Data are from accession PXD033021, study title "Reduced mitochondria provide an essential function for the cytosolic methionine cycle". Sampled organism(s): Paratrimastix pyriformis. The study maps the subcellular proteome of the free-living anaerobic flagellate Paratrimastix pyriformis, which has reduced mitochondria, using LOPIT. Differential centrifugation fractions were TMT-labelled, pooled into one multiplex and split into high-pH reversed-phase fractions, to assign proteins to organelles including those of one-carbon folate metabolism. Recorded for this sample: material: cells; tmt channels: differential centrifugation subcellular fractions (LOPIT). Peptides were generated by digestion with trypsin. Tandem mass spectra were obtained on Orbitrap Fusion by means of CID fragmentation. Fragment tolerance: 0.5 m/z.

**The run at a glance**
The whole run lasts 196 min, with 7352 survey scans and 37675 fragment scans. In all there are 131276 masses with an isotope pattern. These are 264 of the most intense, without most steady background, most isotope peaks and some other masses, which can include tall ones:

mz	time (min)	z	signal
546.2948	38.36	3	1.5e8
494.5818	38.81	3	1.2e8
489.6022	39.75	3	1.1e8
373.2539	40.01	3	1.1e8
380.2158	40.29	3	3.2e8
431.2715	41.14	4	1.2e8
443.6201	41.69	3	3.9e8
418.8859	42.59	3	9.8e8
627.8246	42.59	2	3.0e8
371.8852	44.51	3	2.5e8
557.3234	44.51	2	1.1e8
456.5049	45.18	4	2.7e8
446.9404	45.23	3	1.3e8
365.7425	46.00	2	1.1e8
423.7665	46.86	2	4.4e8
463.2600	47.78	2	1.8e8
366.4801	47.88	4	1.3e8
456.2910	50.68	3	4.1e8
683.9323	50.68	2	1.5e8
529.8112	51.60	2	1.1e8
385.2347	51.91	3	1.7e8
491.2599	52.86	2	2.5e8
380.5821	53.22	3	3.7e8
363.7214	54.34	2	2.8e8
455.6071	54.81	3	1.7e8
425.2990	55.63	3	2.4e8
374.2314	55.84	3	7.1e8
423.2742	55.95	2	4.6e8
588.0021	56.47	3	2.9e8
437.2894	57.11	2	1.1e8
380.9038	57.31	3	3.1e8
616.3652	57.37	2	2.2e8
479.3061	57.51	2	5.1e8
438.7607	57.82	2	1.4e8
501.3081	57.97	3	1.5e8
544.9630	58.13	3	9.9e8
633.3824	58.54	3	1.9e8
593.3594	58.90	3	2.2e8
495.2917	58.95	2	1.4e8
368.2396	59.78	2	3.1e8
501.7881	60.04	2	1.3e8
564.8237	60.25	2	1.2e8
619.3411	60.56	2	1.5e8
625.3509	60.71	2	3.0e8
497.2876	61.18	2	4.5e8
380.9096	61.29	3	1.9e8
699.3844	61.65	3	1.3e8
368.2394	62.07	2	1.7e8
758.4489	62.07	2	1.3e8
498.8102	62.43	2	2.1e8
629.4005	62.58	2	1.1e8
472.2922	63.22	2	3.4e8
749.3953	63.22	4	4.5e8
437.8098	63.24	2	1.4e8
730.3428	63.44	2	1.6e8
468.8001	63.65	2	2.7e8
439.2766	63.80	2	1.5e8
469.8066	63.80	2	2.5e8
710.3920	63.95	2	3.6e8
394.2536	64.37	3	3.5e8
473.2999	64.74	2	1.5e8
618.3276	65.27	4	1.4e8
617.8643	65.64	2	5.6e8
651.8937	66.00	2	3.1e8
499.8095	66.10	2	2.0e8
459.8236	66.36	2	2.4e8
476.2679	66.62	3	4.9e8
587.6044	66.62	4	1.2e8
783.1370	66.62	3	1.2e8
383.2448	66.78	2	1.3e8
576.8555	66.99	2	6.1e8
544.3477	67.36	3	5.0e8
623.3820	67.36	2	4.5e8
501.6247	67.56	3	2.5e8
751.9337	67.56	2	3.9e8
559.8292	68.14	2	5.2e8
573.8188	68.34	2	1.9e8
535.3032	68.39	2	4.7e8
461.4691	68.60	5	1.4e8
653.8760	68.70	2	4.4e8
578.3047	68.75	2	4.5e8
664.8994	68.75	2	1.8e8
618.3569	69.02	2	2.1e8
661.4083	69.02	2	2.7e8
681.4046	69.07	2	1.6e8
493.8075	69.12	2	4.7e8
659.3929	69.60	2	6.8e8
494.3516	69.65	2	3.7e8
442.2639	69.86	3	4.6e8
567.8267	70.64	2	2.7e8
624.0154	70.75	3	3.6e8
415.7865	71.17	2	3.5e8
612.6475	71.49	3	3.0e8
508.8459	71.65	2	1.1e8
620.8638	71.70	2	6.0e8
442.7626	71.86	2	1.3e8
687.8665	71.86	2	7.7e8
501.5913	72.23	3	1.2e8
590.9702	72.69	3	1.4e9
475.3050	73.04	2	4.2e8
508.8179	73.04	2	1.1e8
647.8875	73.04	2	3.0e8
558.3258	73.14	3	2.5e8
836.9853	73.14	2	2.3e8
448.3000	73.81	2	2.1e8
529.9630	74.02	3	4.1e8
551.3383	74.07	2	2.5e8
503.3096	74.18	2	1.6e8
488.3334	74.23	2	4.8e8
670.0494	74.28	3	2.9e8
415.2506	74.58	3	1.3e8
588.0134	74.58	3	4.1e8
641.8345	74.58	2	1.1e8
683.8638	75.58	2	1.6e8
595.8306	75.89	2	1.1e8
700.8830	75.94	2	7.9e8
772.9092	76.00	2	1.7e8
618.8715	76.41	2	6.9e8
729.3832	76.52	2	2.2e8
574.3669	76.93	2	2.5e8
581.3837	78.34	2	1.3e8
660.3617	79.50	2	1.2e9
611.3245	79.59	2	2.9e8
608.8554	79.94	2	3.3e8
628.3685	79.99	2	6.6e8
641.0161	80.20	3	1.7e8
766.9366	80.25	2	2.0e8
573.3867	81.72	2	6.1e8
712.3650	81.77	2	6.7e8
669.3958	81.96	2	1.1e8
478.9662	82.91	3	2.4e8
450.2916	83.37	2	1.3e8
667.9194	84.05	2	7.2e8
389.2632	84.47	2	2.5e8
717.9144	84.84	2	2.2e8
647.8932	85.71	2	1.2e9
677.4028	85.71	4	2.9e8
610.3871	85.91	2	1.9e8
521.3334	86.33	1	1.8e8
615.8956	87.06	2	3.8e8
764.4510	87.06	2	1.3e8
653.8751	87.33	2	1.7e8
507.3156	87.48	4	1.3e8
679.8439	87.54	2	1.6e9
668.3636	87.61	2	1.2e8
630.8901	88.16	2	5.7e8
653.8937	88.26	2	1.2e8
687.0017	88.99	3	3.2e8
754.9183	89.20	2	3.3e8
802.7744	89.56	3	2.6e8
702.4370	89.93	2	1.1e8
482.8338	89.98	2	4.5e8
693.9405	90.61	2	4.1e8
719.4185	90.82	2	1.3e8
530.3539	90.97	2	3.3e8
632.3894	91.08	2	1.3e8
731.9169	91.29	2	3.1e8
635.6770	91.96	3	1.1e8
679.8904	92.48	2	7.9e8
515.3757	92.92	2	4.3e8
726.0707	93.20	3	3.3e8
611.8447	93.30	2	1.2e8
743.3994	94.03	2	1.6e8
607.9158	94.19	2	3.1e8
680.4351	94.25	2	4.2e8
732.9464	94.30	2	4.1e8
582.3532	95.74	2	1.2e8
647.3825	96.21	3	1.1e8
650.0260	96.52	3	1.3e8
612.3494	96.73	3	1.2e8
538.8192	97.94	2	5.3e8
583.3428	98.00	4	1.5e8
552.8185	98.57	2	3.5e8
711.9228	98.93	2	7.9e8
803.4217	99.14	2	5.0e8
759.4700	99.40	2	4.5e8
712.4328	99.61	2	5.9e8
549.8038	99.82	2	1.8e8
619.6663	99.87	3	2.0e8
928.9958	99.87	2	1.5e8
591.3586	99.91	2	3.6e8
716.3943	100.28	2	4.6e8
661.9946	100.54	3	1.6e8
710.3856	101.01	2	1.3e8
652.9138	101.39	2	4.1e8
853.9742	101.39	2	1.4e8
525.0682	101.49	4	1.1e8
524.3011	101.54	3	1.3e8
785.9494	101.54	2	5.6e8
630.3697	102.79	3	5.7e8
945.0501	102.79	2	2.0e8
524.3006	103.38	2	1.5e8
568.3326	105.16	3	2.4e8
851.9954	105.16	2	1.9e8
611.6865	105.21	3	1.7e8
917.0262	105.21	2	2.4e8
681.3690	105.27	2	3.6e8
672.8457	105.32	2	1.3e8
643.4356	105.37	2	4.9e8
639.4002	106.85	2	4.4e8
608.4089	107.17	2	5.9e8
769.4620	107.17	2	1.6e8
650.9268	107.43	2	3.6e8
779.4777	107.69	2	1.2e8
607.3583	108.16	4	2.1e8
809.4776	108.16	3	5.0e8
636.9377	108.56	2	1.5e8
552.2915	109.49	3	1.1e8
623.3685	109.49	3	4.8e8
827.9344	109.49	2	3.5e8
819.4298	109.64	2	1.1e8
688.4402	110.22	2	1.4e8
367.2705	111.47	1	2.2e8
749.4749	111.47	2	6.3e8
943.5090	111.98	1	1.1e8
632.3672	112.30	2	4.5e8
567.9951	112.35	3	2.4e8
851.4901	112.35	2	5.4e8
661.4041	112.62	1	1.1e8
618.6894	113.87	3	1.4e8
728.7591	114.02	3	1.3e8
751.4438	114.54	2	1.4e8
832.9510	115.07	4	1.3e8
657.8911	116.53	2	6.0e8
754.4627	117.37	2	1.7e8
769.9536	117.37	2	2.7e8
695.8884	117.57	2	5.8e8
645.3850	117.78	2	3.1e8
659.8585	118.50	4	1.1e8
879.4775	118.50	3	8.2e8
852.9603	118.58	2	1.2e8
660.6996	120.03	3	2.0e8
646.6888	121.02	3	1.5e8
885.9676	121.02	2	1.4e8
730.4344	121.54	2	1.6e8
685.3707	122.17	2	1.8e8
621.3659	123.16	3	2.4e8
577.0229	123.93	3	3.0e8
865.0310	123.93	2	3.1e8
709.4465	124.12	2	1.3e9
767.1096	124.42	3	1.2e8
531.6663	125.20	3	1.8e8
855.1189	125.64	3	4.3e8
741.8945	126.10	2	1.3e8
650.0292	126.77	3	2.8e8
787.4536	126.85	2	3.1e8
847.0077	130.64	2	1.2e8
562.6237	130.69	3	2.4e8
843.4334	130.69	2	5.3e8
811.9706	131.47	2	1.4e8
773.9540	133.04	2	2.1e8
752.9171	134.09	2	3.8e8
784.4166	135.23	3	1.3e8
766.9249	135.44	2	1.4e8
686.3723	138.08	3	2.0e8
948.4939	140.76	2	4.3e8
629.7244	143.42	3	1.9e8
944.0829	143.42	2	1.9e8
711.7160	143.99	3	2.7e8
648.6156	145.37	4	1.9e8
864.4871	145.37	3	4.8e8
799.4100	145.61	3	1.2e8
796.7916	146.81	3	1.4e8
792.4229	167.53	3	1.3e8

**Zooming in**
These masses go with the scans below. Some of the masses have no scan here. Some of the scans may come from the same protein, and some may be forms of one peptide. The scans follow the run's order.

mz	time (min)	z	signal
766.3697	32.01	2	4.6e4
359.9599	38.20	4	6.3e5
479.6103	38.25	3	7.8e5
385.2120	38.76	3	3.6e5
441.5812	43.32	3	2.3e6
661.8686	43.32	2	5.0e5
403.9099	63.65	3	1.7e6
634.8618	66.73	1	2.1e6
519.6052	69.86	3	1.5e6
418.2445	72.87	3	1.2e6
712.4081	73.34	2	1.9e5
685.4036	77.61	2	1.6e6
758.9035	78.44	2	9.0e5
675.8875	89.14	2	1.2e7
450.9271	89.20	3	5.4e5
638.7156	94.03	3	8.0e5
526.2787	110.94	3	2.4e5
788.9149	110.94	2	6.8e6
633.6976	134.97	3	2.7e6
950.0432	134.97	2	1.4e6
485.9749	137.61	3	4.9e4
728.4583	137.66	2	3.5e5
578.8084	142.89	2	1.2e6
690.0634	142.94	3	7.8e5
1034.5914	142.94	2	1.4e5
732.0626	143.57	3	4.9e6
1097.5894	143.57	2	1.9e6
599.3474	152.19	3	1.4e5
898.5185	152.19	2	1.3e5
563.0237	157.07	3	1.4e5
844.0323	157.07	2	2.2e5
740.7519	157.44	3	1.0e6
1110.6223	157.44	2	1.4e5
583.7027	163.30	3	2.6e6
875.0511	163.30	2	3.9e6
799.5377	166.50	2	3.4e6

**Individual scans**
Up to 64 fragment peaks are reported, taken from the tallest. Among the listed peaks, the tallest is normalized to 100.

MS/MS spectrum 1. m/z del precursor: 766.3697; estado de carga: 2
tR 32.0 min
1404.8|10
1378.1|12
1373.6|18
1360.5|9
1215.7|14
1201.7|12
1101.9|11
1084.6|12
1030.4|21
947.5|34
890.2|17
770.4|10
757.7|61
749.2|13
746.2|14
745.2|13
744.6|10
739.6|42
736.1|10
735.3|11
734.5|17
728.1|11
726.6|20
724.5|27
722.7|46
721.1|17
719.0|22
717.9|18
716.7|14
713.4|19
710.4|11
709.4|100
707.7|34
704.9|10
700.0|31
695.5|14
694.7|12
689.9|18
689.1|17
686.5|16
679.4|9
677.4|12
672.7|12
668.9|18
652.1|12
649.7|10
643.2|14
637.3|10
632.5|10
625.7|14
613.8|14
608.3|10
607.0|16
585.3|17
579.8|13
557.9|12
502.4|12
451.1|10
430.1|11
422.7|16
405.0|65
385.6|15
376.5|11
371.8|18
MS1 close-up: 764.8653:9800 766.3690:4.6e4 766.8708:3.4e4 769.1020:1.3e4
Matched peaks: 757.7 = parent-H2O 2+; 947.5 = y(8); 1030.4 = b(7); 585.3 = b(3); 502.4 = y(4); 1084.6 = y(9); 430.1 = b(2)-H2O; 770.4 = b(5)
Possible sequences:
1. (+229.16)-SMHGQMEQAQR, 0.99
Source protein: RNA helicase (PAPYR_2619, A0ABQ8UPS0)

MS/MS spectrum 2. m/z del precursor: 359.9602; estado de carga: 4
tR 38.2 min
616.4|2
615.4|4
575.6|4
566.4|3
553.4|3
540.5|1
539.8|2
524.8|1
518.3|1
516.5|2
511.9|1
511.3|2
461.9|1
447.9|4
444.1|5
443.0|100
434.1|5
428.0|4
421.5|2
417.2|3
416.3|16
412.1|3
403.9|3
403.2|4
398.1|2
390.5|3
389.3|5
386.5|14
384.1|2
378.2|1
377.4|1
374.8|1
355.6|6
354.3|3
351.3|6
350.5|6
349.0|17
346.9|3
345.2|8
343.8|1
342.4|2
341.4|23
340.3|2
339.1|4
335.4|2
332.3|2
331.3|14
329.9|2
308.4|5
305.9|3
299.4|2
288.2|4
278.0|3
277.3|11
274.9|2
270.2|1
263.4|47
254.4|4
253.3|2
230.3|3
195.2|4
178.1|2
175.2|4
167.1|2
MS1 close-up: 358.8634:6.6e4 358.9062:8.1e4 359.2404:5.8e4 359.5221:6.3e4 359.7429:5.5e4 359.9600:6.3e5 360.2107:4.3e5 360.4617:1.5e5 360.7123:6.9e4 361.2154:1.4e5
Matched peaks: 443.0 = y(7) 2+; 341.4 = y(8) 3+; 416.3 = b(2); 331.3 = a(1); 386.5 = y(6) 2+; 277.3 = b(3) 2+; 389.3 = y(3); 175.2 = y(1); 615.4 = y(5); 288.2 = y(2); 553.4 = b(3); 417.2 = b(2) iso1; 616.4 = y(5) iso1
Possible sequences:
1. (+229.16)-EGHLRPETIR, 0.99
Source protein: RNA helicase (PAPYR_2619, A0ABQ8UPS0)

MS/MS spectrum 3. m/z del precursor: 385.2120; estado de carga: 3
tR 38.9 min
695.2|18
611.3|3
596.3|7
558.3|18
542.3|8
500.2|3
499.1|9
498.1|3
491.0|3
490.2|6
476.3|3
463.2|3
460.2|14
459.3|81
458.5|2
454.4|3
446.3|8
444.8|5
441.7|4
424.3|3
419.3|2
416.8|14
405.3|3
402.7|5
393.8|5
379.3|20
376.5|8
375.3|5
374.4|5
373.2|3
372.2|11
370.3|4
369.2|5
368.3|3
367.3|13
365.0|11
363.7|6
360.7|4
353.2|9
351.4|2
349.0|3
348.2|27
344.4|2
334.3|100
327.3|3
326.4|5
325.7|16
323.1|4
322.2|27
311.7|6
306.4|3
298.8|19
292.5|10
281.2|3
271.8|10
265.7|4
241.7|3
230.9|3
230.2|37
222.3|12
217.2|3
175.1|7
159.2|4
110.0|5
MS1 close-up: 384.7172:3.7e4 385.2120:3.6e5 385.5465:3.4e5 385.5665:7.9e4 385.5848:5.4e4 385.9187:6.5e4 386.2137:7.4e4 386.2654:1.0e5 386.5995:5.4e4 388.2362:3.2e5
Matched peaks: 459.3 = y(3); 230.2 = y(3) 2+; 348.2 = b(4) 2+; 322.2 = y(2); 379.3 = parent-H2O 3+; 298.8 = y(4) 2+; 558.3 = b(3); 695.2 = b(4); 416.8 = b(5) 2+; 460.2 = y(3) iso1; 372.2 = b(2); 596.3 = y(4); 175.1 = y(1); 110.0 = imm(H); 159.2 = imm(W); 373.2 = b(2) iso1
Possible sequences:
1. (+229.16)-AAWHHFR, 0.98
Source protein: Uncharacterized protein (PAPYR_4589, A0ABQ8UQA8)

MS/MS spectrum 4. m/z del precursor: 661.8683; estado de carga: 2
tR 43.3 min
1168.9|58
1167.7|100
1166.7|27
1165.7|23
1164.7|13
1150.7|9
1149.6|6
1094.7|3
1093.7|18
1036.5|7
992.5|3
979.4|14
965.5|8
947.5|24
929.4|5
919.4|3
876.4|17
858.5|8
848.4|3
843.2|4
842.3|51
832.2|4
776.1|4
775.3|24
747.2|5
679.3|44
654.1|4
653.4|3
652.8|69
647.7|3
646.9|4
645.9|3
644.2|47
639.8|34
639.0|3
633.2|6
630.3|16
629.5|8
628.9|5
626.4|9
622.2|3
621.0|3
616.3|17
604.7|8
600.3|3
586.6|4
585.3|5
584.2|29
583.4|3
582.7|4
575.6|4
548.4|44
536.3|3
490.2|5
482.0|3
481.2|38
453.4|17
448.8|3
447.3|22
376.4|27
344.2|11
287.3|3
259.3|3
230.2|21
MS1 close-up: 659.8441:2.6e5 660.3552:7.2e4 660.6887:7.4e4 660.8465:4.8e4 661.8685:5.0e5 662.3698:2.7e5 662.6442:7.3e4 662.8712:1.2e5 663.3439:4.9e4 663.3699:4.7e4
Matched peaks: 652.8 = parent-H2O 2+; 842.3 = y(5); 644.2 = b(4); 548.4 = y(3); 679.3 = y(4); 481.2 = b(3); 376.4 = y(1); 775.3 = b(5); 947.5 = b(7); 447.3 = y(2); 453.4 = a(3); 876.4 = b(6); 616.3 = a(4); 979.4 = y(6); 344.2 = b(2); 626.4 = b(4)-H2O; 858.5 = b(6)-H2O; 1036.5 = y(7); 929.4 = b(7)-H2O; 490.2 = y(6) 2+; 843.2 = y(5) iso1; 259.3 = a(1); 919.4 = a(7); 848.4 = a(6); 287.3 = b(1)
Possible sequences:
1. (+229.16)-GGHYMTAK(+229.16), 0.99
Source protein: RNA helicase (PAPYR_278, A0ABQ8UVB4)

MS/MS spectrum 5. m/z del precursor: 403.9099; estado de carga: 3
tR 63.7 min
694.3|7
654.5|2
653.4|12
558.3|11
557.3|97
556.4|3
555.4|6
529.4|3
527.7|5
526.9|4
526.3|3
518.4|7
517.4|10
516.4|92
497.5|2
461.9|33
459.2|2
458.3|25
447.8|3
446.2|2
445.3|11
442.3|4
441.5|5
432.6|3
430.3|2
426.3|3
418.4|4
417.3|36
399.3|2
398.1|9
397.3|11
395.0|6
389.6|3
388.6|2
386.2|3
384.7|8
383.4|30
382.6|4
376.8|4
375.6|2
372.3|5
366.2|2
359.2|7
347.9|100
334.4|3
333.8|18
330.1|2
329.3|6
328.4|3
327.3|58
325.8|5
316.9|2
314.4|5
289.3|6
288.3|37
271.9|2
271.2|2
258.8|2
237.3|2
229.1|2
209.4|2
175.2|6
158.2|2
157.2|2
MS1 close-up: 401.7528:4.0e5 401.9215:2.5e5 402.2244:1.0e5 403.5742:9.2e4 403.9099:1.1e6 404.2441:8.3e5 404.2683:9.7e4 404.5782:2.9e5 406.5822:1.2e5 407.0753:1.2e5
Matched peaks: 347.9 = b(4) 2+; 557.3 = b(3); 516.4 = y(4); 327.3 = y(5) 2+; 288.3 = y(2); 417.3 = y(3); 461.9 = b(6) 2+; 458.3 = b(2); 653.4 = y(5); 558.3 = b(3) iso1; 397.3 = b(5) 2+; 517.4 = y(4) iso1; 398.1 = parent-H2O 3+; 694.3 = b(4); 359.2 = b(1); 175.2 = y(1); 418.4 = y(3) iso1; 376.8 = y(6) 2+; 426.3 = y(7) 2+; 459.2 = b(2) iso1; 258.8 = y(4) 2+; 654.5 = y(5) iso1
Possible sequences:
1. (+229.16)-EVVHVELR, 0.99
Source protein: Uncharacterized protein (PAPYR_4589, A0ABQ8UQA8)

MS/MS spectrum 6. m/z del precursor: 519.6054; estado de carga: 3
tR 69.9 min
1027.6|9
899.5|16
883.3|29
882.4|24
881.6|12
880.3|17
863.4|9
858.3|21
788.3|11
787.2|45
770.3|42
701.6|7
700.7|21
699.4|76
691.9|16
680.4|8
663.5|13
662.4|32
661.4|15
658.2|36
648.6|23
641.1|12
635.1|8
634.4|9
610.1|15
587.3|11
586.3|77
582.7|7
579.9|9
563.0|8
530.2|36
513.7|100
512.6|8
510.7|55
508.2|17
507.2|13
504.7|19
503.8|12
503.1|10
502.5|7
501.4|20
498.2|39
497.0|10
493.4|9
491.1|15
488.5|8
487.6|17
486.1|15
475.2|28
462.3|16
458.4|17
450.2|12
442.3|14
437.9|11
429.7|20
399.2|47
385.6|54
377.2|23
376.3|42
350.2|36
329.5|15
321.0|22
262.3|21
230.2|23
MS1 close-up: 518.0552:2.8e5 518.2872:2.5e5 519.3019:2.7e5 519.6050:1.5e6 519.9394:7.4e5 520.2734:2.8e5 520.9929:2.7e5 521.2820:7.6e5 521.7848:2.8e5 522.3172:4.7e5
Matched peaks: 513.7 = parent-H2O 3+; 586.3 = b(3); 699.4 = b(4); 399.2 = y(3); 787.2 = y(6); 770.3 = b(5); 658.2 = y(5); 530.2 = y(4); 648.6 = b(9) 2+; 858.3 = y(7); 429.7 = y(7) 2+; 899.5 = b(6); 691.9 = b(10) 2+; 486.1 = y(8) 2+; 450.2 = b(6) 2+; 788.3 = y(6) iso1; 587.3 = b(3) iso1; 579.9 = b(8) 2+; 1027.6 = b(7)
Possible sequences:
1. (+229.16)-VEQLAEQMHSR, 0.99
Source protein: RNA helicase (PAPYR_2619, A0ABQ8UPS0)

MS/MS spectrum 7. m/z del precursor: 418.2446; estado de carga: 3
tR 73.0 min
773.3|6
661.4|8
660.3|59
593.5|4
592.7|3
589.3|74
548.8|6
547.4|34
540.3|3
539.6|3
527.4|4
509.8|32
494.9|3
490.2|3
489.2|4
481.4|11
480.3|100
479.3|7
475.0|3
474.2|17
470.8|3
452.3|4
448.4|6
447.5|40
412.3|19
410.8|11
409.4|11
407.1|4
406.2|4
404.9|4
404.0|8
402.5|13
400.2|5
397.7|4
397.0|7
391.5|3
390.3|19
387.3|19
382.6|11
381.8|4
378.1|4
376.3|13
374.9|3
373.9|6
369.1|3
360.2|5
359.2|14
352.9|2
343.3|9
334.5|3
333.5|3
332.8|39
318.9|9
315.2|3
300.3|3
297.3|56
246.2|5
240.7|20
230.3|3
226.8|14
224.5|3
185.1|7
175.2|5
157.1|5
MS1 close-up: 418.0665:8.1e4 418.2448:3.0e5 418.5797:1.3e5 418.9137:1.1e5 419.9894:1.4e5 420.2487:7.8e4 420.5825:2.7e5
Matched peaks: 480.3 = b(2); 589.3 = y(5); 660.3 = y(6); 297.3 = b(3) 2+; 332.8 = b(4) 2+; 240.7 = b(2) 2+; 412.3 = parent-H2O 3+; 387.3 = y(7) 2+; 390.3 = b(5) 2+; 474.2 = y(4); 359.2 = y(3); 481.4 = b(2) iso1; 343.3 = b(1); 661.4 = y(6) iso1; 175.2 = y(1); 246.2 = y(2); 157.1 = y(1)-H2O; 452.3 = a(2); 593.5 = b(3); 315.2 = a(1)
Possible sequences:
1. (+229.16)-LHLADDIAR, 0.99
Source protein: Conserved oligomeric Golgi complex subunit 5 (PAPYR_1184, A0ABQ8UU06)

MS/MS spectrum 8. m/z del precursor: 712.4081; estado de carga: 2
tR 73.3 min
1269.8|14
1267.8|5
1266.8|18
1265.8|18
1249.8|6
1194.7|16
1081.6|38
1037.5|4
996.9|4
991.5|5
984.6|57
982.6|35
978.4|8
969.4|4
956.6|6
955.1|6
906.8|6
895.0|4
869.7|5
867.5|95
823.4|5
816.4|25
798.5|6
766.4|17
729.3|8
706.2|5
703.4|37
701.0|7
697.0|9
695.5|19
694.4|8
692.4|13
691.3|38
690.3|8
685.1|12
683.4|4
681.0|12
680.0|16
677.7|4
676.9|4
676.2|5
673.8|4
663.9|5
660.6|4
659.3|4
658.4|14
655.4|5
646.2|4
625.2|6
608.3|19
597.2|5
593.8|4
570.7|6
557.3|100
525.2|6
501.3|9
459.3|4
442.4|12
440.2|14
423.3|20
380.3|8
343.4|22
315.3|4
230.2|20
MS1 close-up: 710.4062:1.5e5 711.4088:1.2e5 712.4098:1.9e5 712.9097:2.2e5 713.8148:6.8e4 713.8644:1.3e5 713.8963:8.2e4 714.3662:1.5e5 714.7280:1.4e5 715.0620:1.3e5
Matched peaks: 557.3 = b(3); 867.5 = y(9); 984.6 = b(8); 1081.6 = y(11); 703.4 = parent-H2O 2+; 982.6 = y(10); 816.4 = b(6); 343.4 = b(1) or y(3); 423.3 = y(4)-NH3; 608.3 = y(6); 695.5 = y(7); 766.4 = y(8); 440.2 = y(4); 658.4 = b(4); 442.4 = b(2); 729.3 = b(5); 956.6 = a(8); 798.5 = b(6)-H2O; 1249.8 = b(11); 315.3 = a(1); 659.3 = b(4) iso1
Possible sequences:
1. (+229.16)-LVDTASPAPPAR, 0.99
Source protein: Uncharacterized protein (PAPYR_4589, A0ABQ8UQA8)

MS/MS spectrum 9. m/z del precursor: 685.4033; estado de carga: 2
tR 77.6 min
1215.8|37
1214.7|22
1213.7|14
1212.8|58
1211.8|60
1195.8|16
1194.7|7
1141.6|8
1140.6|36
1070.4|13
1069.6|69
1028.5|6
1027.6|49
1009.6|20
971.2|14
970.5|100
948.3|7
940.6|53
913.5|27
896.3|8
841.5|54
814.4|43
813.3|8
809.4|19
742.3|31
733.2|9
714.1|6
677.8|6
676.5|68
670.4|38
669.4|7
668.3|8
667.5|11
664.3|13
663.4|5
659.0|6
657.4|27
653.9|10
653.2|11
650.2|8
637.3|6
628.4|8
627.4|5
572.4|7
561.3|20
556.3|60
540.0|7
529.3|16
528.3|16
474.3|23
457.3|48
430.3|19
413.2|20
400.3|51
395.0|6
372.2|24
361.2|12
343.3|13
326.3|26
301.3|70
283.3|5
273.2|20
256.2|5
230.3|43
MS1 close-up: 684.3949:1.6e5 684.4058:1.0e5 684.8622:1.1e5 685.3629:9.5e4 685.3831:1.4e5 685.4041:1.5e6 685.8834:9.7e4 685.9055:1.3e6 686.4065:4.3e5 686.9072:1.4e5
Matched peaks: 970.5 = y(10); 301.3 = b(1); 1069.6 = y(11); 676.5 = parent-H2O 2+; 556.3 = b(4); 841.5 = b(7); 940.6 = b(8); 400.3 = b(2); 1027.6 = b(9); 457.3 = b(3); 814.4 = y(8); 742.3 = b(6); 657.4 = a(5); 913.5 = y(9); 326.3 = y(3)-NH3; 372.2 = a(2); 273.2 = a(1); 413.2 = y(4)-NH3; 1009.6 = b(9)-H2O; 430.3 = y(4); 529.3 = y(5); 1195.8 = b(11); 528.3 = a(4); 1070.4 = y(11) iso1; 343.3 = y(3) or y(7) 2+; 667.5 = b(5)-H2O or y(7)-H2O; 628.4 = y(6); 1028.5 = b(9) iso1
Possible sequences:
1. (+229.16)-AVGVEGVVSPAR, 0.99
Source protein: Uncharacterized protein (PAPYR_4589, A0ABQ8UQA8)

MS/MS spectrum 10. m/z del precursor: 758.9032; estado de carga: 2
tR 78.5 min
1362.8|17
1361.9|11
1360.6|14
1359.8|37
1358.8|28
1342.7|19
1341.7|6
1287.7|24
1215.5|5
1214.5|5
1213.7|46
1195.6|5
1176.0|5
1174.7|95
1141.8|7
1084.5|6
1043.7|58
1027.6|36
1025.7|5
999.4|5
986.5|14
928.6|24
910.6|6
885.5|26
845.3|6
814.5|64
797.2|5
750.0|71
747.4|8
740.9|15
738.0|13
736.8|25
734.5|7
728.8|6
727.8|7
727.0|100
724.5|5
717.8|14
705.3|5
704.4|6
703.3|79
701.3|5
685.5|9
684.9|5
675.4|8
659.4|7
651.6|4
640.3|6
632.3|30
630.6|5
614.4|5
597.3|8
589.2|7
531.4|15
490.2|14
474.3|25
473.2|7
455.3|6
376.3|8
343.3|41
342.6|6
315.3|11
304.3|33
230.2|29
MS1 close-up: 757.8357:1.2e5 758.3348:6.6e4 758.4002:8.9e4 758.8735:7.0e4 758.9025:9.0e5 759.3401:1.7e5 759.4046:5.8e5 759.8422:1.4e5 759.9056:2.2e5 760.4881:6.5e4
Matched peaks: 1174.7 = y(11); 703.3 = b(5); 750.0 = parent-H2O 2+; 814.5 = y(7); 1043.7 = y(10); 1213.7 = b(10); 343.3 = b(1); 1027.6 = b(8); 304.3 = y(2); 632.3 = b(4); 885.5 = y(8); 474.3 = b(2); 928.6 = b(7); 1342.7 = b(11); 531.4 = b(3); 986.5 = y(9); 490.2 = y(4); 315.3 = a(1); 685.5 = b(5)-H2O; 675.4 = a(5); 473.2 = y(4)-NH3; 589.2 = y(5); 1084.5 = b(9); 704.4 = b(5) iso1; 910.6 = b(7)-H2O; 614.4 = b(4)-H2O; 1195.6 = b(10)-H2O; 1025.7 = y(10)-H2O
Possible sequences:
1. (+229.16)-LMGTAPQVGEER, 0.99
Source protein: Uncharacterized protein (PAPYR_4589, A0ABQ8UQA8)

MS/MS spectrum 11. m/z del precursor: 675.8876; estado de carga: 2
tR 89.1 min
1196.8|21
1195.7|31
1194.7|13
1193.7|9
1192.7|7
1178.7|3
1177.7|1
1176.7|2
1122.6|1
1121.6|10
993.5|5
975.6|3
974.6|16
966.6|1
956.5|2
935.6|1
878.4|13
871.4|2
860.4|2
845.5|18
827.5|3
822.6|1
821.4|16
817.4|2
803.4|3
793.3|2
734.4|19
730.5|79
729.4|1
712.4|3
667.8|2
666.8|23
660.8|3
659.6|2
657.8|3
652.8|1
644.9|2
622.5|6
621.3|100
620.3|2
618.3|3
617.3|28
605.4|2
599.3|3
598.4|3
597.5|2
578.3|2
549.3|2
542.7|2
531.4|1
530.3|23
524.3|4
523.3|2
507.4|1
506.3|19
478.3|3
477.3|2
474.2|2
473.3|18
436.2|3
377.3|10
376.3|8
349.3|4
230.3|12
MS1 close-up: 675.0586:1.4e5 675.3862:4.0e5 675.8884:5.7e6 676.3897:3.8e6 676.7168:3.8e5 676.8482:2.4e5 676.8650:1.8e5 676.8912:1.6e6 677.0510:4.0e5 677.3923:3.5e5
Matched peaks: 621.3 = b(3); 730.5 = y(5); 617.3 = y(4); 666.8 = parent-H2O 2+; 530.3 = y(3); 734.4 = b(4); 506.3 = b(2); 845.5 = y(6); 473.3 = y(2); 821.4 = b(5); 974.6 = y(7); 878.4 = b(6); 377.3 = b(1); 376.3 = y(1); 622.5 = b(3) iso1; 349.3 = a(1); 618.3 = y(4) iso1; 712.4 = y(5)-H2O; 478.3 = a(2); 827.5 = y(6)-H2O; 803.4 = b(5)-H2O; 860.4 = b(6)-H2O; 956.5 = y(7)-H2O; 474.2 = y(2) iso1; 531.4 = y(3) iso1; 507.4 = b(2) iso1
Possible sequences:
1. (+229.16)-FEDLSGPK(+229.16), 0.99
Source protein: RNA helicase (PAPYR_278, A0ABQ8UVB4)

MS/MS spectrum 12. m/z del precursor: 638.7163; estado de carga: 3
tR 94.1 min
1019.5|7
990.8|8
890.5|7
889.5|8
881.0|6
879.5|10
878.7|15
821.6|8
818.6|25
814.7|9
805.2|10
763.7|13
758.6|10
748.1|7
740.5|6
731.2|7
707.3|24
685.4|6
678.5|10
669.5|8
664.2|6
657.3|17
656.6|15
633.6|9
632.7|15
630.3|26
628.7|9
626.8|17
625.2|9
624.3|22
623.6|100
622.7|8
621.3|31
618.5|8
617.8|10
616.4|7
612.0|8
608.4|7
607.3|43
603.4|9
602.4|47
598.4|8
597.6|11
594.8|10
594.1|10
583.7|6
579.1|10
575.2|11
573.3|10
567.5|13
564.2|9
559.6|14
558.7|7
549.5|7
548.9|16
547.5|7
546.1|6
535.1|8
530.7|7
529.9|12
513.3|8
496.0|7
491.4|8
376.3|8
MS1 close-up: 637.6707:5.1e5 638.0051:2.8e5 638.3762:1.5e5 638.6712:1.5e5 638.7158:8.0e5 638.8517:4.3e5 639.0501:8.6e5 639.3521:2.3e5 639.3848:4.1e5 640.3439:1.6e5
Matched peaks: 818.6 = y(8); 707.3 = b(13) 2+; 548.9 = b(9) 2+; 559.6 = y(5); 763.7 = b(14) 2+; 678.5 = b(12) 2+; 513.3 = b(8) 2+; 990.8 = y(10); 889.5 = y(9); 496.0 = y(10) 2+
Possible sequences:
1. (+229.16)-GRPLASLTASTAGITLR, 0.99
Source protein: Uncharacterized protein (PAPYR_4589, A0ABQ8UQA8)

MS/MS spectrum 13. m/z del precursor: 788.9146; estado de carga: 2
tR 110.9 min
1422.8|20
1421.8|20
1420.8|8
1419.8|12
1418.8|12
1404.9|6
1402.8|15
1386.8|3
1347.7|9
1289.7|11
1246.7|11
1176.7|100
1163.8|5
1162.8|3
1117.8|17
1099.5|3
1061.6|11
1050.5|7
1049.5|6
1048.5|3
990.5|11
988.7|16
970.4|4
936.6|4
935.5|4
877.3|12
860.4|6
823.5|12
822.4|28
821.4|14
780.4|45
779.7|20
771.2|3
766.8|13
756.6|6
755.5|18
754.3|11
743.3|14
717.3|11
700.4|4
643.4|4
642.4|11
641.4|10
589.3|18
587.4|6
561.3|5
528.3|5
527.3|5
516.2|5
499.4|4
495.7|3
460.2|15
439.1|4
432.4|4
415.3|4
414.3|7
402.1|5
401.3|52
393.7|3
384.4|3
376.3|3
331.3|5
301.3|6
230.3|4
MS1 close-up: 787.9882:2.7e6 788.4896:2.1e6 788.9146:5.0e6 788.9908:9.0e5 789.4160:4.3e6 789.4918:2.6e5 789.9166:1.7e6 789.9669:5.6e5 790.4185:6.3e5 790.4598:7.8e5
Matched peaks: 1176.7 = b(8); 401.3 = y(3); 780.4 = parent-H2O 2+; 589.3 = b(3); 1117.8 = y(9); 988.7 = y(8); 1402.8 = b(10); 460.2 = b(2); 877.3 = b(5); 1289.7 = b(9); 1246.7 = y(10); 990.5 = b(6); 1061.6 = b(7); 717.3 = b(4); 587.4 = y(5); 331.3 = b(1); 561.3 = a(3); 499.4 = y(4)-NH3; 432.4 = a(2); 1099.5 = y(9)-H2O; 384.4 = y(3)-NH3
Possible sequences:
1. (+229.16)-TEEQC(+57.02)LADLLR, 0.99
Source protein: BRCT domain-containing protein (PAPYR_918, A0ABQ8UT53)

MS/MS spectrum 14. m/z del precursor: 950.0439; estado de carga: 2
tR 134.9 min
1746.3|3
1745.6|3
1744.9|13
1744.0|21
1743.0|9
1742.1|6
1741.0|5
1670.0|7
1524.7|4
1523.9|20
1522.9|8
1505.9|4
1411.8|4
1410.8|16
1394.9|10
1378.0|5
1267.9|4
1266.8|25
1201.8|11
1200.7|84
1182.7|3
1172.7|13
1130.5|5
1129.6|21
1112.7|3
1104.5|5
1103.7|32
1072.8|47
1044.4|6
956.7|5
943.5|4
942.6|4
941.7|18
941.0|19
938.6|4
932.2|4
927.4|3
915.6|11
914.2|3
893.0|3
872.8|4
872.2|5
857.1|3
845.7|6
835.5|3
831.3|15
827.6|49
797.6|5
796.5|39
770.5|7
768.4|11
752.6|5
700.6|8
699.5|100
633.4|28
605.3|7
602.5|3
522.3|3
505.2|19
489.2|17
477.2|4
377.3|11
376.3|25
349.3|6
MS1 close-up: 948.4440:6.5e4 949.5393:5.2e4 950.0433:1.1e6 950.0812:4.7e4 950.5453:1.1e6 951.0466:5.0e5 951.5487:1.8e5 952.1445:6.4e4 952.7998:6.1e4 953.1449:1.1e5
Matched peaks: 699.5 = y(4); 1200.7 = b(8); 827.6 = y(6); 796.5 = b(4); 1103.7 = y(8); 633.4 = b(3); 1266.8 = y(9); 376.3 = y(1); 1129.6 = b(7); 1523.9 = b(11); 505.2 = b(2); 941.0 = parent-H2O 2+; 489.2 = y(2); 1410.8 = b(10); 1172.7 = a(8); 377.3 = b(1); 1201.8 = b(8) iso1; 915.6 = a(5); 768.4 = a(4); 1394.9 = y(10); 700.6 = y(4) iso1; 1522.9 = y(11); 605.3 = a(3); 770.5 = y(5); 349.3 = a(1); 956.7 = y(7); 752.6 = y(5)-H2O; 1130.5 = b(7) iso1; 1104.5 = y(8) iso1; 797.6 = b(4) iso1; 938.6 = y(7)-H2O; 1267.9 = y(9) iso1; 943.5 = b(5); 1411.8 = b(10) iso1; 477.2 = a(2); 1524.7 = b(11) iso1; 1182.7 = b(8)-H2O; 602.5 = y(3); 1112.7 = b(7)-NH3
Possible sequences:
1. (+229.16)-FQQYFEGAPLLK(+229.16), 0.99
Source protein: RNA helicase (PAPYR_278, A0ABQ8UVB4)

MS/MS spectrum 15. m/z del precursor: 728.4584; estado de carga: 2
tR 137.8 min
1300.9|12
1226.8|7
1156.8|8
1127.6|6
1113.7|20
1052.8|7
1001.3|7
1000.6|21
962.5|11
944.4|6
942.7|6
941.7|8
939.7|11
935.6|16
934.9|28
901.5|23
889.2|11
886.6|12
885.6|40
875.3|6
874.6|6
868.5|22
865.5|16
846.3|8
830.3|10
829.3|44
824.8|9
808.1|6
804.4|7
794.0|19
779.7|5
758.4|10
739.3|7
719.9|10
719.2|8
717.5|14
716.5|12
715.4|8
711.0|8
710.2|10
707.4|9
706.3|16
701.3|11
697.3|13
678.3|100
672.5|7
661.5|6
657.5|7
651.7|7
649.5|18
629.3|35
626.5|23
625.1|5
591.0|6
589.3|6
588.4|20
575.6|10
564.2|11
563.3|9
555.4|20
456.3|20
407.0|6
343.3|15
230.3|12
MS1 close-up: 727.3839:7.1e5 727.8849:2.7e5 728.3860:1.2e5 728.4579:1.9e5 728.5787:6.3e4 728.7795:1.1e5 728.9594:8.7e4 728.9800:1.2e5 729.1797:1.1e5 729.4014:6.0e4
Matched peaks: 626.5 = b(4); 901.5 = y(8); 868.5 = b(6); 1000.6 = y(9); 588.4 = y(5); 456.3 = b(2); 555.4 = b(3); 1113.7 = y(10); 343.3 = b(1); 717.5 = y(6); 939.7 = b(7); 1052.8 = b(8); 589.3 = y(5) iso1
Possible sequences:
1. (+229.16)-LLVALEAIQTR, 0.99
Source protein: Conserved oligomeric Golgi complex subunit 5 (PAPYR_1184, A0ABQ8UU06)

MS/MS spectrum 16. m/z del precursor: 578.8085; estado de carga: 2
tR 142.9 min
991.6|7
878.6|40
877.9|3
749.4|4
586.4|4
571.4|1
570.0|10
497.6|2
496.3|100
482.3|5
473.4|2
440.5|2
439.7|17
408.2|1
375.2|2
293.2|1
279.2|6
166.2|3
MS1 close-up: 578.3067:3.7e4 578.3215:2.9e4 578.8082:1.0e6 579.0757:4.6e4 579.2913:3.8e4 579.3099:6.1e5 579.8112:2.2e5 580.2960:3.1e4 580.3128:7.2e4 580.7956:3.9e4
Matched peaks: 878.6 = b(5); 570.0 = parent-H2O 2+; 991.6 = b(6); 279.2 = y(2); 749.4 = b(4); 586.4 = b(3); 166.2 = y(1); 473.4 = b(2); 408.2 = y(3)
Possible sequences:
1. (+229.16)-DQIYEIF, 0.99
Source protein: RNA helicase (PAPYR_2619, A0ABQ8UPS0)

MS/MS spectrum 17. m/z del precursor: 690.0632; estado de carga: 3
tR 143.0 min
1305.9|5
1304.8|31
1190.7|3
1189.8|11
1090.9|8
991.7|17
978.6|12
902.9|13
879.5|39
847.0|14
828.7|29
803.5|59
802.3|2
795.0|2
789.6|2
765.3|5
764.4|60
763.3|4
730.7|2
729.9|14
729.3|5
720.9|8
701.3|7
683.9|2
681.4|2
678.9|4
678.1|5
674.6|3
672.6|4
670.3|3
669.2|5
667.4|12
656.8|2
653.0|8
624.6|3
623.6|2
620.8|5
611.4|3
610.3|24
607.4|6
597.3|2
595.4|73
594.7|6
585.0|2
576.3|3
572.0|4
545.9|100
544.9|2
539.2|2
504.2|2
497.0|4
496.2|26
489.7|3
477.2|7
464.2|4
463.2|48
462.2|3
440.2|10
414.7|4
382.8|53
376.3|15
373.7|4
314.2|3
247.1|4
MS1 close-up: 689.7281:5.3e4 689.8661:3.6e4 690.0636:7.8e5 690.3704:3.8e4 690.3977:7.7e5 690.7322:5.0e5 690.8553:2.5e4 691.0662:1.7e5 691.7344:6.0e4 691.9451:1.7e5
Matched peaks: 545.9 = b(8) 2+; 595.4 = b(9) 2+; 764.4 = y(5); 803.5 = b(13) 2+; 382.8 = y(5) 2+; 463.2 = y(2); 879.5 = y(6); 1304.8 = b(10); 828.7 = b(6); 496.2 = b(7) 2+; 610.3 = y(3); 991.7 = b(7); 376.3 = y(1); 729.9 = b(12) 2+; 847.0 = b(14) 2+; 978.6 = y(7); 667.4 = y(4); 1189.8 = b(9); 440.2 = y(6) 2+; 1090.9 = b(8); 653.0 = b(10) 2+; 729.3 = b(5); 765.3 = y(5) iso1; 1305.9 = b(10) iso1; 464.2 = y(2) iso1; 611.4 = y(3) iso1; 489.7 = y(7) 2+; 1190.7 = b(9) iso1
Possible sequences:
1. (+229.16)-TIDGIVYVVDPGFSK(+229.16), 0.99
Source protein: RNA helicase (PAPYR_278, A0ABQ8UVB4)

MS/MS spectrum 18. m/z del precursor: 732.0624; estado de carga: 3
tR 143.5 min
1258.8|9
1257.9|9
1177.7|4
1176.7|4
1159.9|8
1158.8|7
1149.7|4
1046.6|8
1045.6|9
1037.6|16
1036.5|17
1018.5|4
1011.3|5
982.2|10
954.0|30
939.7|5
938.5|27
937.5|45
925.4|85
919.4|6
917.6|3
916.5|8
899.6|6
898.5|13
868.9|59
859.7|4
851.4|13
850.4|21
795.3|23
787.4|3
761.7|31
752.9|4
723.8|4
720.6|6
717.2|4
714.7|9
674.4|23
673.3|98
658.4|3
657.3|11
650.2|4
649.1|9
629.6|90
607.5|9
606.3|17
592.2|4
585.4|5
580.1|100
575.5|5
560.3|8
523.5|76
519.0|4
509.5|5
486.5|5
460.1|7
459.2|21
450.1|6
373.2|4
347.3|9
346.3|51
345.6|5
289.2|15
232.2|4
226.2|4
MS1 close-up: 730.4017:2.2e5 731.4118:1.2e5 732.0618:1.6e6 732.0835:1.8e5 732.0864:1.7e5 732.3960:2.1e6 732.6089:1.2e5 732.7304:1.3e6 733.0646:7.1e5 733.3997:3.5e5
Matched peaks: 580.1 = b(8) 2+; 673.3 = b(10) 2+ or b(4); 629.6 = b(9) 2+; 925.4 = b(14) 2+; 523.5 = b(7) 2+; 868.9 = b(13) 2+; 346.3 = y(4); 937.5 = y(9); 761.7 = y(14) 2+; 954.0 = b(15) 2+; 938.5 = y(9) iso1; 795.3 = b(12) 2+; 459.2 = y(5); 850.4 = y(8); 1036.5 = y(10); 606.3 = y(6); 289.2 = y(3); 851.4 = y(8) iso1; 898.5 = b(6); 982.2 = b(16) 2+; 649.1 = y(12) 2+; 1045.6 = b(7); 560.3 = b(3); 1046.6 = b(7) iso1; 1158.8 = b(8); 460.1 = y(5) iso1; 899.6 = b(6) iso1; 919.4 = y(9)-H2O; 575.5 = y(11) 2+; 519.0 = y(10) 2+; 232.2 = y(2); 1149.7 = y(11); 1018.5 = y(10)-H2O
Possible sequences:
1. (+229.16)-TTQIPQFLVSDEFLGGGR, 0.99
Source protein: RNA helicase (PAPYR_278, A0ABQ8UVB4)

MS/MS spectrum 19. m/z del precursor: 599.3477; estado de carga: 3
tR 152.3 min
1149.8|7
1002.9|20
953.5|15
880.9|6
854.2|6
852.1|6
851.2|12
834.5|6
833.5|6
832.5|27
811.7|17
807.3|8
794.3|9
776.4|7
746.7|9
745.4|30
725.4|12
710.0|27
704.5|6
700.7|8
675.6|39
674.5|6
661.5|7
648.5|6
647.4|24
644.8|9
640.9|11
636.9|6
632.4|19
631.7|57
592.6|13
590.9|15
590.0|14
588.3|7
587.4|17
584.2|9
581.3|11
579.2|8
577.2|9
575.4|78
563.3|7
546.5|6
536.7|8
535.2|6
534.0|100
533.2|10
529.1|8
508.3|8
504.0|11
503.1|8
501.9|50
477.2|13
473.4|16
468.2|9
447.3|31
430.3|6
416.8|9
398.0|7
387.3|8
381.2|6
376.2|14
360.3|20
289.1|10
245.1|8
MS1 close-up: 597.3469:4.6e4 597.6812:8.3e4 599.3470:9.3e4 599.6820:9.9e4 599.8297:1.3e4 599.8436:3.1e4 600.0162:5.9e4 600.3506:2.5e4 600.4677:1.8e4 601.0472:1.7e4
Matched peaks: 534.0 = y(5); 575.4 = b(8) 2+ or a(3); 631.7 = b(9) 2+; 501.9 = b(7) 2+; 675.6 = b(10) 2+; 447.3 = y(4); 710.0 = b(11)-H2O 2+; 832.5 = b(5); 647.4 = y(6); 360.3 = y(3); 811.7 = b(13) 2+; 289.1 = y(2); 794.3 = y(7); 1149.8 = b(8); 398.0 = y(7) 2+; 776.4 = y(7)-H2O; 834.5 = y(8)-NH3; 430.3 = y(4)-NH3; 648.5 = y(6) iso1; 833.5 = b(5) iso1; 704.5 = b(4)
Possible sequences:
1. (+229.16)-LFLTQLGFLSSANR, 0.99
Source protein: Rap/ran GTPase-activating protein (PAPYR_4321, A0ABQ8UMA1)

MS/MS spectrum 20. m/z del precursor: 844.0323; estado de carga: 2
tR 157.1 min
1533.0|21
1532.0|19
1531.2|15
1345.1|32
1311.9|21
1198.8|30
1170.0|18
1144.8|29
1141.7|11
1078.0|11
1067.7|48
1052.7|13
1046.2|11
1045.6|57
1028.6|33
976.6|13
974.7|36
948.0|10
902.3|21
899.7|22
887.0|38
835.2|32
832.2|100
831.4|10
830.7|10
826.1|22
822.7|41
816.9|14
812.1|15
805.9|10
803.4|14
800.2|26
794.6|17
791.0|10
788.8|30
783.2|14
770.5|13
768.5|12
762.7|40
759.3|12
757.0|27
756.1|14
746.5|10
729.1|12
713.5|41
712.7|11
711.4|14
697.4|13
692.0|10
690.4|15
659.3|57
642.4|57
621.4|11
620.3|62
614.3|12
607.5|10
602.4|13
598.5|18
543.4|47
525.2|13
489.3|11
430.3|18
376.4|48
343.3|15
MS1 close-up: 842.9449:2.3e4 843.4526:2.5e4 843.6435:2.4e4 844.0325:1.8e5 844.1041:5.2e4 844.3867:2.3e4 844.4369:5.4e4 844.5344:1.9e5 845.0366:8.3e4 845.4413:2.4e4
Matched peaks: 659.3 = y(4); 1045.6 = y(7); 642.4 = b(4); 1067.7 = b(8)-H2O; 376.4 = y(1); 543.4 = b(3); 713.5 = b(5); 974.7 = y(6); 1028.6 = b(7); 835.2 = parent-H2O 2+; 1345.1 = y(10); 1198.8 = b(9); 788.8 = y(5); 1144.8 = y(8); 899.7 = b(6); 1311.9 = b(10); 430.3 = b(2); 343.3 = b(1); 602.4 = y(3); 770.5 = y(5)-H2O; 489.3 = y(2)
Possible sequences:
1. (+229.16)-LSLVAWEGLLK(+229.16), 0.99
Source protein: Rap/ran GTPase-activating protein (PAPYR_4321, A0ABQ8UMA1)

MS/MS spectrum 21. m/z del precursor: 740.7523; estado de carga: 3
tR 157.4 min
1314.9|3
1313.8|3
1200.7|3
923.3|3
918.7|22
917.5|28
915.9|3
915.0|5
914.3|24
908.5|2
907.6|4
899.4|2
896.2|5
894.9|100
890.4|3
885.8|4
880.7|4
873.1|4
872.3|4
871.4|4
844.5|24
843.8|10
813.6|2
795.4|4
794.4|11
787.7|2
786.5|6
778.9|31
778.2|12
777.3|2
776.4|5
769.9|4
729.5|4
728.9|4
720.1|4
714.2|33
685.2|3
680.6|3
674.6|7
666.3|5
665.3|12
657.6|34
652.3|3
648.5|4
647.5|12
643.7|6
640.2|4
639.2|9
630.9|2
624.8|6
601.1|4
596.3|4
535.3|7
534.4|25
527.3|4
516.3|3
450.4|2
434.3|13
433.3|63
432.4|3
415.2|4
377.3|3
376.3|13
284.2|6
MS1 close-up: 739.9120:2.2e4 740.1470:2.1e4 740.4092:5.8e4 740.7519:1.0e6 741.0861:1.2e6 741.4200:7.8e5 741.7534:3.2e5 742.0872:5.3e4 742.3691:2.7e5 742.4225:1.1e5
Matched peaks: 894.9 = b(15) 2+; 433.3 = y(2); 657.6 = b(11) 2+; 714.2 = b(12) 2+; 917.5 = b(7); 534.4 = y(3); 914.3 = b(16)-H2O 2+; 376.3 = y(1); 434.3 = y(2) iso1; 665.3 = y(4); 778.2 = b(13) 2+; 794.4 = y(5); 843.8 = b(14) 2+; 535.3 = y(3) iso1; 786.5 = b(6); 776.4 = y(5)-H2O; 666.3 = y(4) iso1; 907.6 = y(6); 795.4 = y(5) iso1; 527.3 = b(3); 1200.7 = b(10); 377.3 = y(1) iso1; 652.3 = y(10) 2+; 1313.8 = b(11); 908.5 = y(6) iso1; 787.7 = b(6) iso1; 777.3 = y(5)-H2O iso1
Possible sequences:
1. (+229.16)-ALLSATMPADILEMTGK(+229.16), 0.99
Source protein: RNA helicase (PAPYR_2619, A0ABQ8UPS0)

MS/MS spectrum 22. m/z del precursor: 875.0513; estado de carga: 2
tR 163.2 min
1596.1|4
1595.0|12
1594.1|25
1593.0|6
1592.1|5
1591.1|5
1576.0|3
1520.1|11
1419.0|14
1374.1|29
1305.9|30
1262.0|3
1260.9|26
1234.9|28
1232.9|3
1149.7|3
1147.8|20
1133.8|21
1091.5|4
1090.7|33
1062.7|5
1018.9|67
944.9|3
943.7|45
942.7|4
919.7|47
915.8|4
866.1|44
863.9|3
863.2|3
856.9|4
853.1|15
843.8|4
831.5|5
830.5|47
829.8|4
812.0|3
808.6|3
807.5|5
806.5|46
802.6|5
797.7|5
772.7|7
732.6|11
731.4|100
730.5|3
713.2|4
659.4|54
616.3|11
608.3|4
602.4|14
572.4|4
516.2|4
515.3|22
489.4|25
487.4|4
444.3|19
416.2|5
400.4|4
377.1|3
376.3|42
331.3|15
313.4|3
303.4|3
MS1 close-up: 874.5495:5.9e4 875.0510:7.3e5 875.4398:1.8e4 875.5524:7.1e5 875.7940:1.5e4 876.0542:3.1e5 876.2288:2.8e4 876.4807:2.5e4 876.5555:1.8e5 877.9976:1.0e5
Matched peaks: 731.4 = b(5); 1018.9 = y(7); 659.4 = y(4); 830.5 = b(6); 919.7 = y(6); 806.5 = y(5); 943.7 = b(7); 866.1 = parent-H2O 2+; 376.3 = y(1); 1090.7 = b(8); 1305.9 = y(10); 1374.1 = b(11); 1234.9 = y(9); 1260.9 = b(10); 489.4 = y(2); 515.3 = b(3); 1133.8 = y(8); 1147.8 = b(9); 444.3 = b(2); 331.3 = b(1); 602.4 = y(3); 1419.0 = y(11); 616.3 = b(4); 802.6 = a(6); 807.5 = y(5) iso1; 1062.7 = a(8); 831.5 = b(6) iso1; 487.4 = a(3); 516.2 = b(3) iso1; 1232.9 = a(10); 1262.0 = b(10) iso1; 377.1 = y(1) iso1; 303.4 = a(1)
Possible sequences:
1. (+229.16)-TLATDVLFGLIK(+229.16), 0.99
Source protein: RNA helicase (PAPYR_278, A0ABQ8UVB4)

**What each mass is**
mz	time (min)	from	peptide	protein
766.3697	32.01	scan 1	(+229.16)-SMHGQMEQAQR	RNA helicase (A0ABQ8UPS0)
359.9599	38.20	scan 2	(+229.16)-EGHLRPETIR	RNA helicase (A0ABQ8UPS0)
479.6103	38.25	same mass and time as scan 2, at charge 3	(+229.16)-EGHLRPETIR	RNA helicase (A0ABQ8UPS0)
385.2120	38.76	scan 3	(+229.16)-AAWHHFR	Uncharacterized protein (A0ABQ8UQA8)
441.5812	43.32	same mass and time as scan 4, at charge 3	(+229.16)-GGHYMTAK(+229.16)	RNA helicase (A0ABQ8UVB4)
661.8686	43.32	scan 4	(+229.16)-GGHYMTAK(+229.16)	RNA helicase (A0ABQ8UVB4)
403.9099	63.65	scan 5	(+229.16)-EVVHVELR	Uncharacterized protein (A0ABQ8UQA8)
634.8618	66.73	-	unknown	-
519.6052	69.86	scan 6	(+229.16)-VEQLAEQMHSR	RNA helicase (A0ABQ8UPS0)
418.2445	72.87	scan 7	(+229.16)-LHLADDIAR	Conserved oligomeric Golgi complex subunit 5 (A0ABQ8UU06)
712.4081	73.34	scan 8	(+229.16)-LVDTASPAPPAR	Uncharacterized protein (A0ABQ8UQA8)
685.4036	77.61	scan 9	(+229.16)-AVGVEGVVSPAR	Uncharacterized protein (A0ABQ8UQA8)
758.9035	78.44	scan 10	(+229.16)-LMGTAPQVGEER	Uncharacterized protein (A0ABQ8UQA8)
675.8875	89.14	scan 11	(+229.16)-FEDLSGPK(+229.16)	RNA helicase (A0ABQ8UVB4)
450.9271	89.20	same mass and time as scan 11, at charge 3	(+229.16)-FEDLSGPK(+229.16)	RNA helicase (A0ABQ8UVB4)
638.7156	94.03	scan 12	(+229.16)-GRPLASLTASTAGITLR	Uncharacterized protein (A0ABQ8UQA8)
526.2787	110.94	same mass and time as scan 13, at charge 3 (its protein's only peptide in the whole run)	(+229.16)-TEEQC(+57.02)LADLLR	BRCT domain-containing protein (A0ABQ8UT53) (rests on one peptide)
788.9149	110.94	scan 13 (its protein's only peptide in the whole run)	(+229.16)-TEEQC(+57.02)LADLLR	BRCT domain-containing protein (A0ABQ8UT53) (rests on one peptide)
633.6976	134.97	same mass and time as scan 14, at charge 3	(+229.16)-FQQYFEGAPLLK(+229.16)	RNA helicase (A0ABQ8UVB4)
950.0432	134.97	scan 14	(+229.16)-FQQYFEGAPLLK(+229.16)	RNA helicase (A0ABQ8UVB4)
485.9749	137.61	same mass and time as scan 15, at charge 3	(+229.16)-LLVALEAIQTR	Conserved oligomeric Golgi complex subunit 5 (A0ABQ8UU06)
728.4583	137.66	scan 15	(+229.16)-LLVALEAIQTR	Conserved oligomeric Golgi complex subunit 5 (A0ABQ8UU06)
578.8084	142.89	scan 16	(+229.16)-DQIYEIF	RNA helicase (A0ABQ8UPS0)
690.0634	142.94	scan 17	(+229.16)-TIDGIVYVVDPGFSK(+229.16)	RNA helicase (A0ABQ8UVB4)
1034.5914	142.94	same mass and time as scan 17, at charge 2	(+229.16)-TIDGIVYVVDPGFSK(+229.16)	RNA helicase (A0ABQ8UVB4)
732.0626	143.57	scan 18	(+229.16)-TTQIPQFLVSDEFLGGGR	RNA helicase (A0ABQ8UVB4)
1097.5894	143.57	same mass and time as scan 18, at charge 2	(+229.16)-TTQIPQFLVSDEFLGGGR	RNA helicase (A0ABQ8UVB4)
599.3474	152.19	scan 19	(+229.16)-LFLTQLGFLSSANR	Rap/ran GTPase-activating protein (A0ABQ8UMA1)
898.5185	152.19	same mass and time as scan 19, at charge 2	(+229.16)-LFLTQLGFLSSANR	Rap/ran GTPase-activating protein (A0ABQ8UMA1)
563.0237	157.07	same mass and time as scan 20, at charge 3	(+229.16)-LSLVAWEGLLK(+229.16)	Rap/ran GTPase-activating protein (A0ABQ8UMA1)
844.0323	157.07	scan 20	(+229.16)-LSLVAWEGLLK(+229.16)	Rap/ran GTPase-activating protein (A0ABQ8UMA1)
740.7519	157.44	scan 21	(+229.16)-ALLSATMPADILEMTGK(+229.16)	RNA helicase (A0ABQ8UPS0)
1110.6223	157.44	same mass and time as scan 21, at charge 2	(+229.16)-ALLSATMPADILEMTGK(+229.16)	RNA helicase (A0ABQ8UPS0)
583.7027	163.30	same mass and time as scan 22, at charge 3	(+229.16)-TLATDVLFGLIK(+229.16)	RNA helicase (A0ABQ8UVB4)
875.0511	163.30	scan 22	(+229.16)-TLATDVLFGLIK(+229.16)	RNA helicase (A0ABQ8UVB4)
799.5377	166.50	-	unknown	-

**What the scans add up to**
- Scans 1, 2, 6, 16 and 21: 5 peptides of RNA helicase (PAPYR_2619, A0ABQ8UPS0). These scans cover residues 170-179, 196-202, 212-228, 287-297 and 303-313 of its 409 residues.
- Scans 3, 5, 8, 9, 10 and 12: 6 peptides of Uncharacterized protein (PAPYR_4589, A0ABQ8UQA8). These scans cover residues 328-344, 485-491, 1090-1101, 1597-1608, 1688-1695 and 3267-3278 of its 3415 residues.
- Scans 4, 11, 14, 17, 18 and 22: 6 peptides of RNA helicase (PAPYR_278, A0ABQ8UVB4). These scans cover residues 1132-1149, 1187-1194, 1230-1241, 1264-1275, 1393-1407 and 1671-1678 of its 1791 residues.
- Scans 7 and 15: 2 peptides of Conserved oligomeric Golgi complex subunit 5 (PAPYR_1184, A0ABQ8UU06). These scans cover residues 362-372 and 630-638 of its 800 residues.
- Scans 19 and 20: 2 peptides of Rap/ran GTPase-activating protein (PAPYR_4321, A0ABQ8UMA1). These scans cover residues 158-168 and 1099-1112 of its 1530 residues.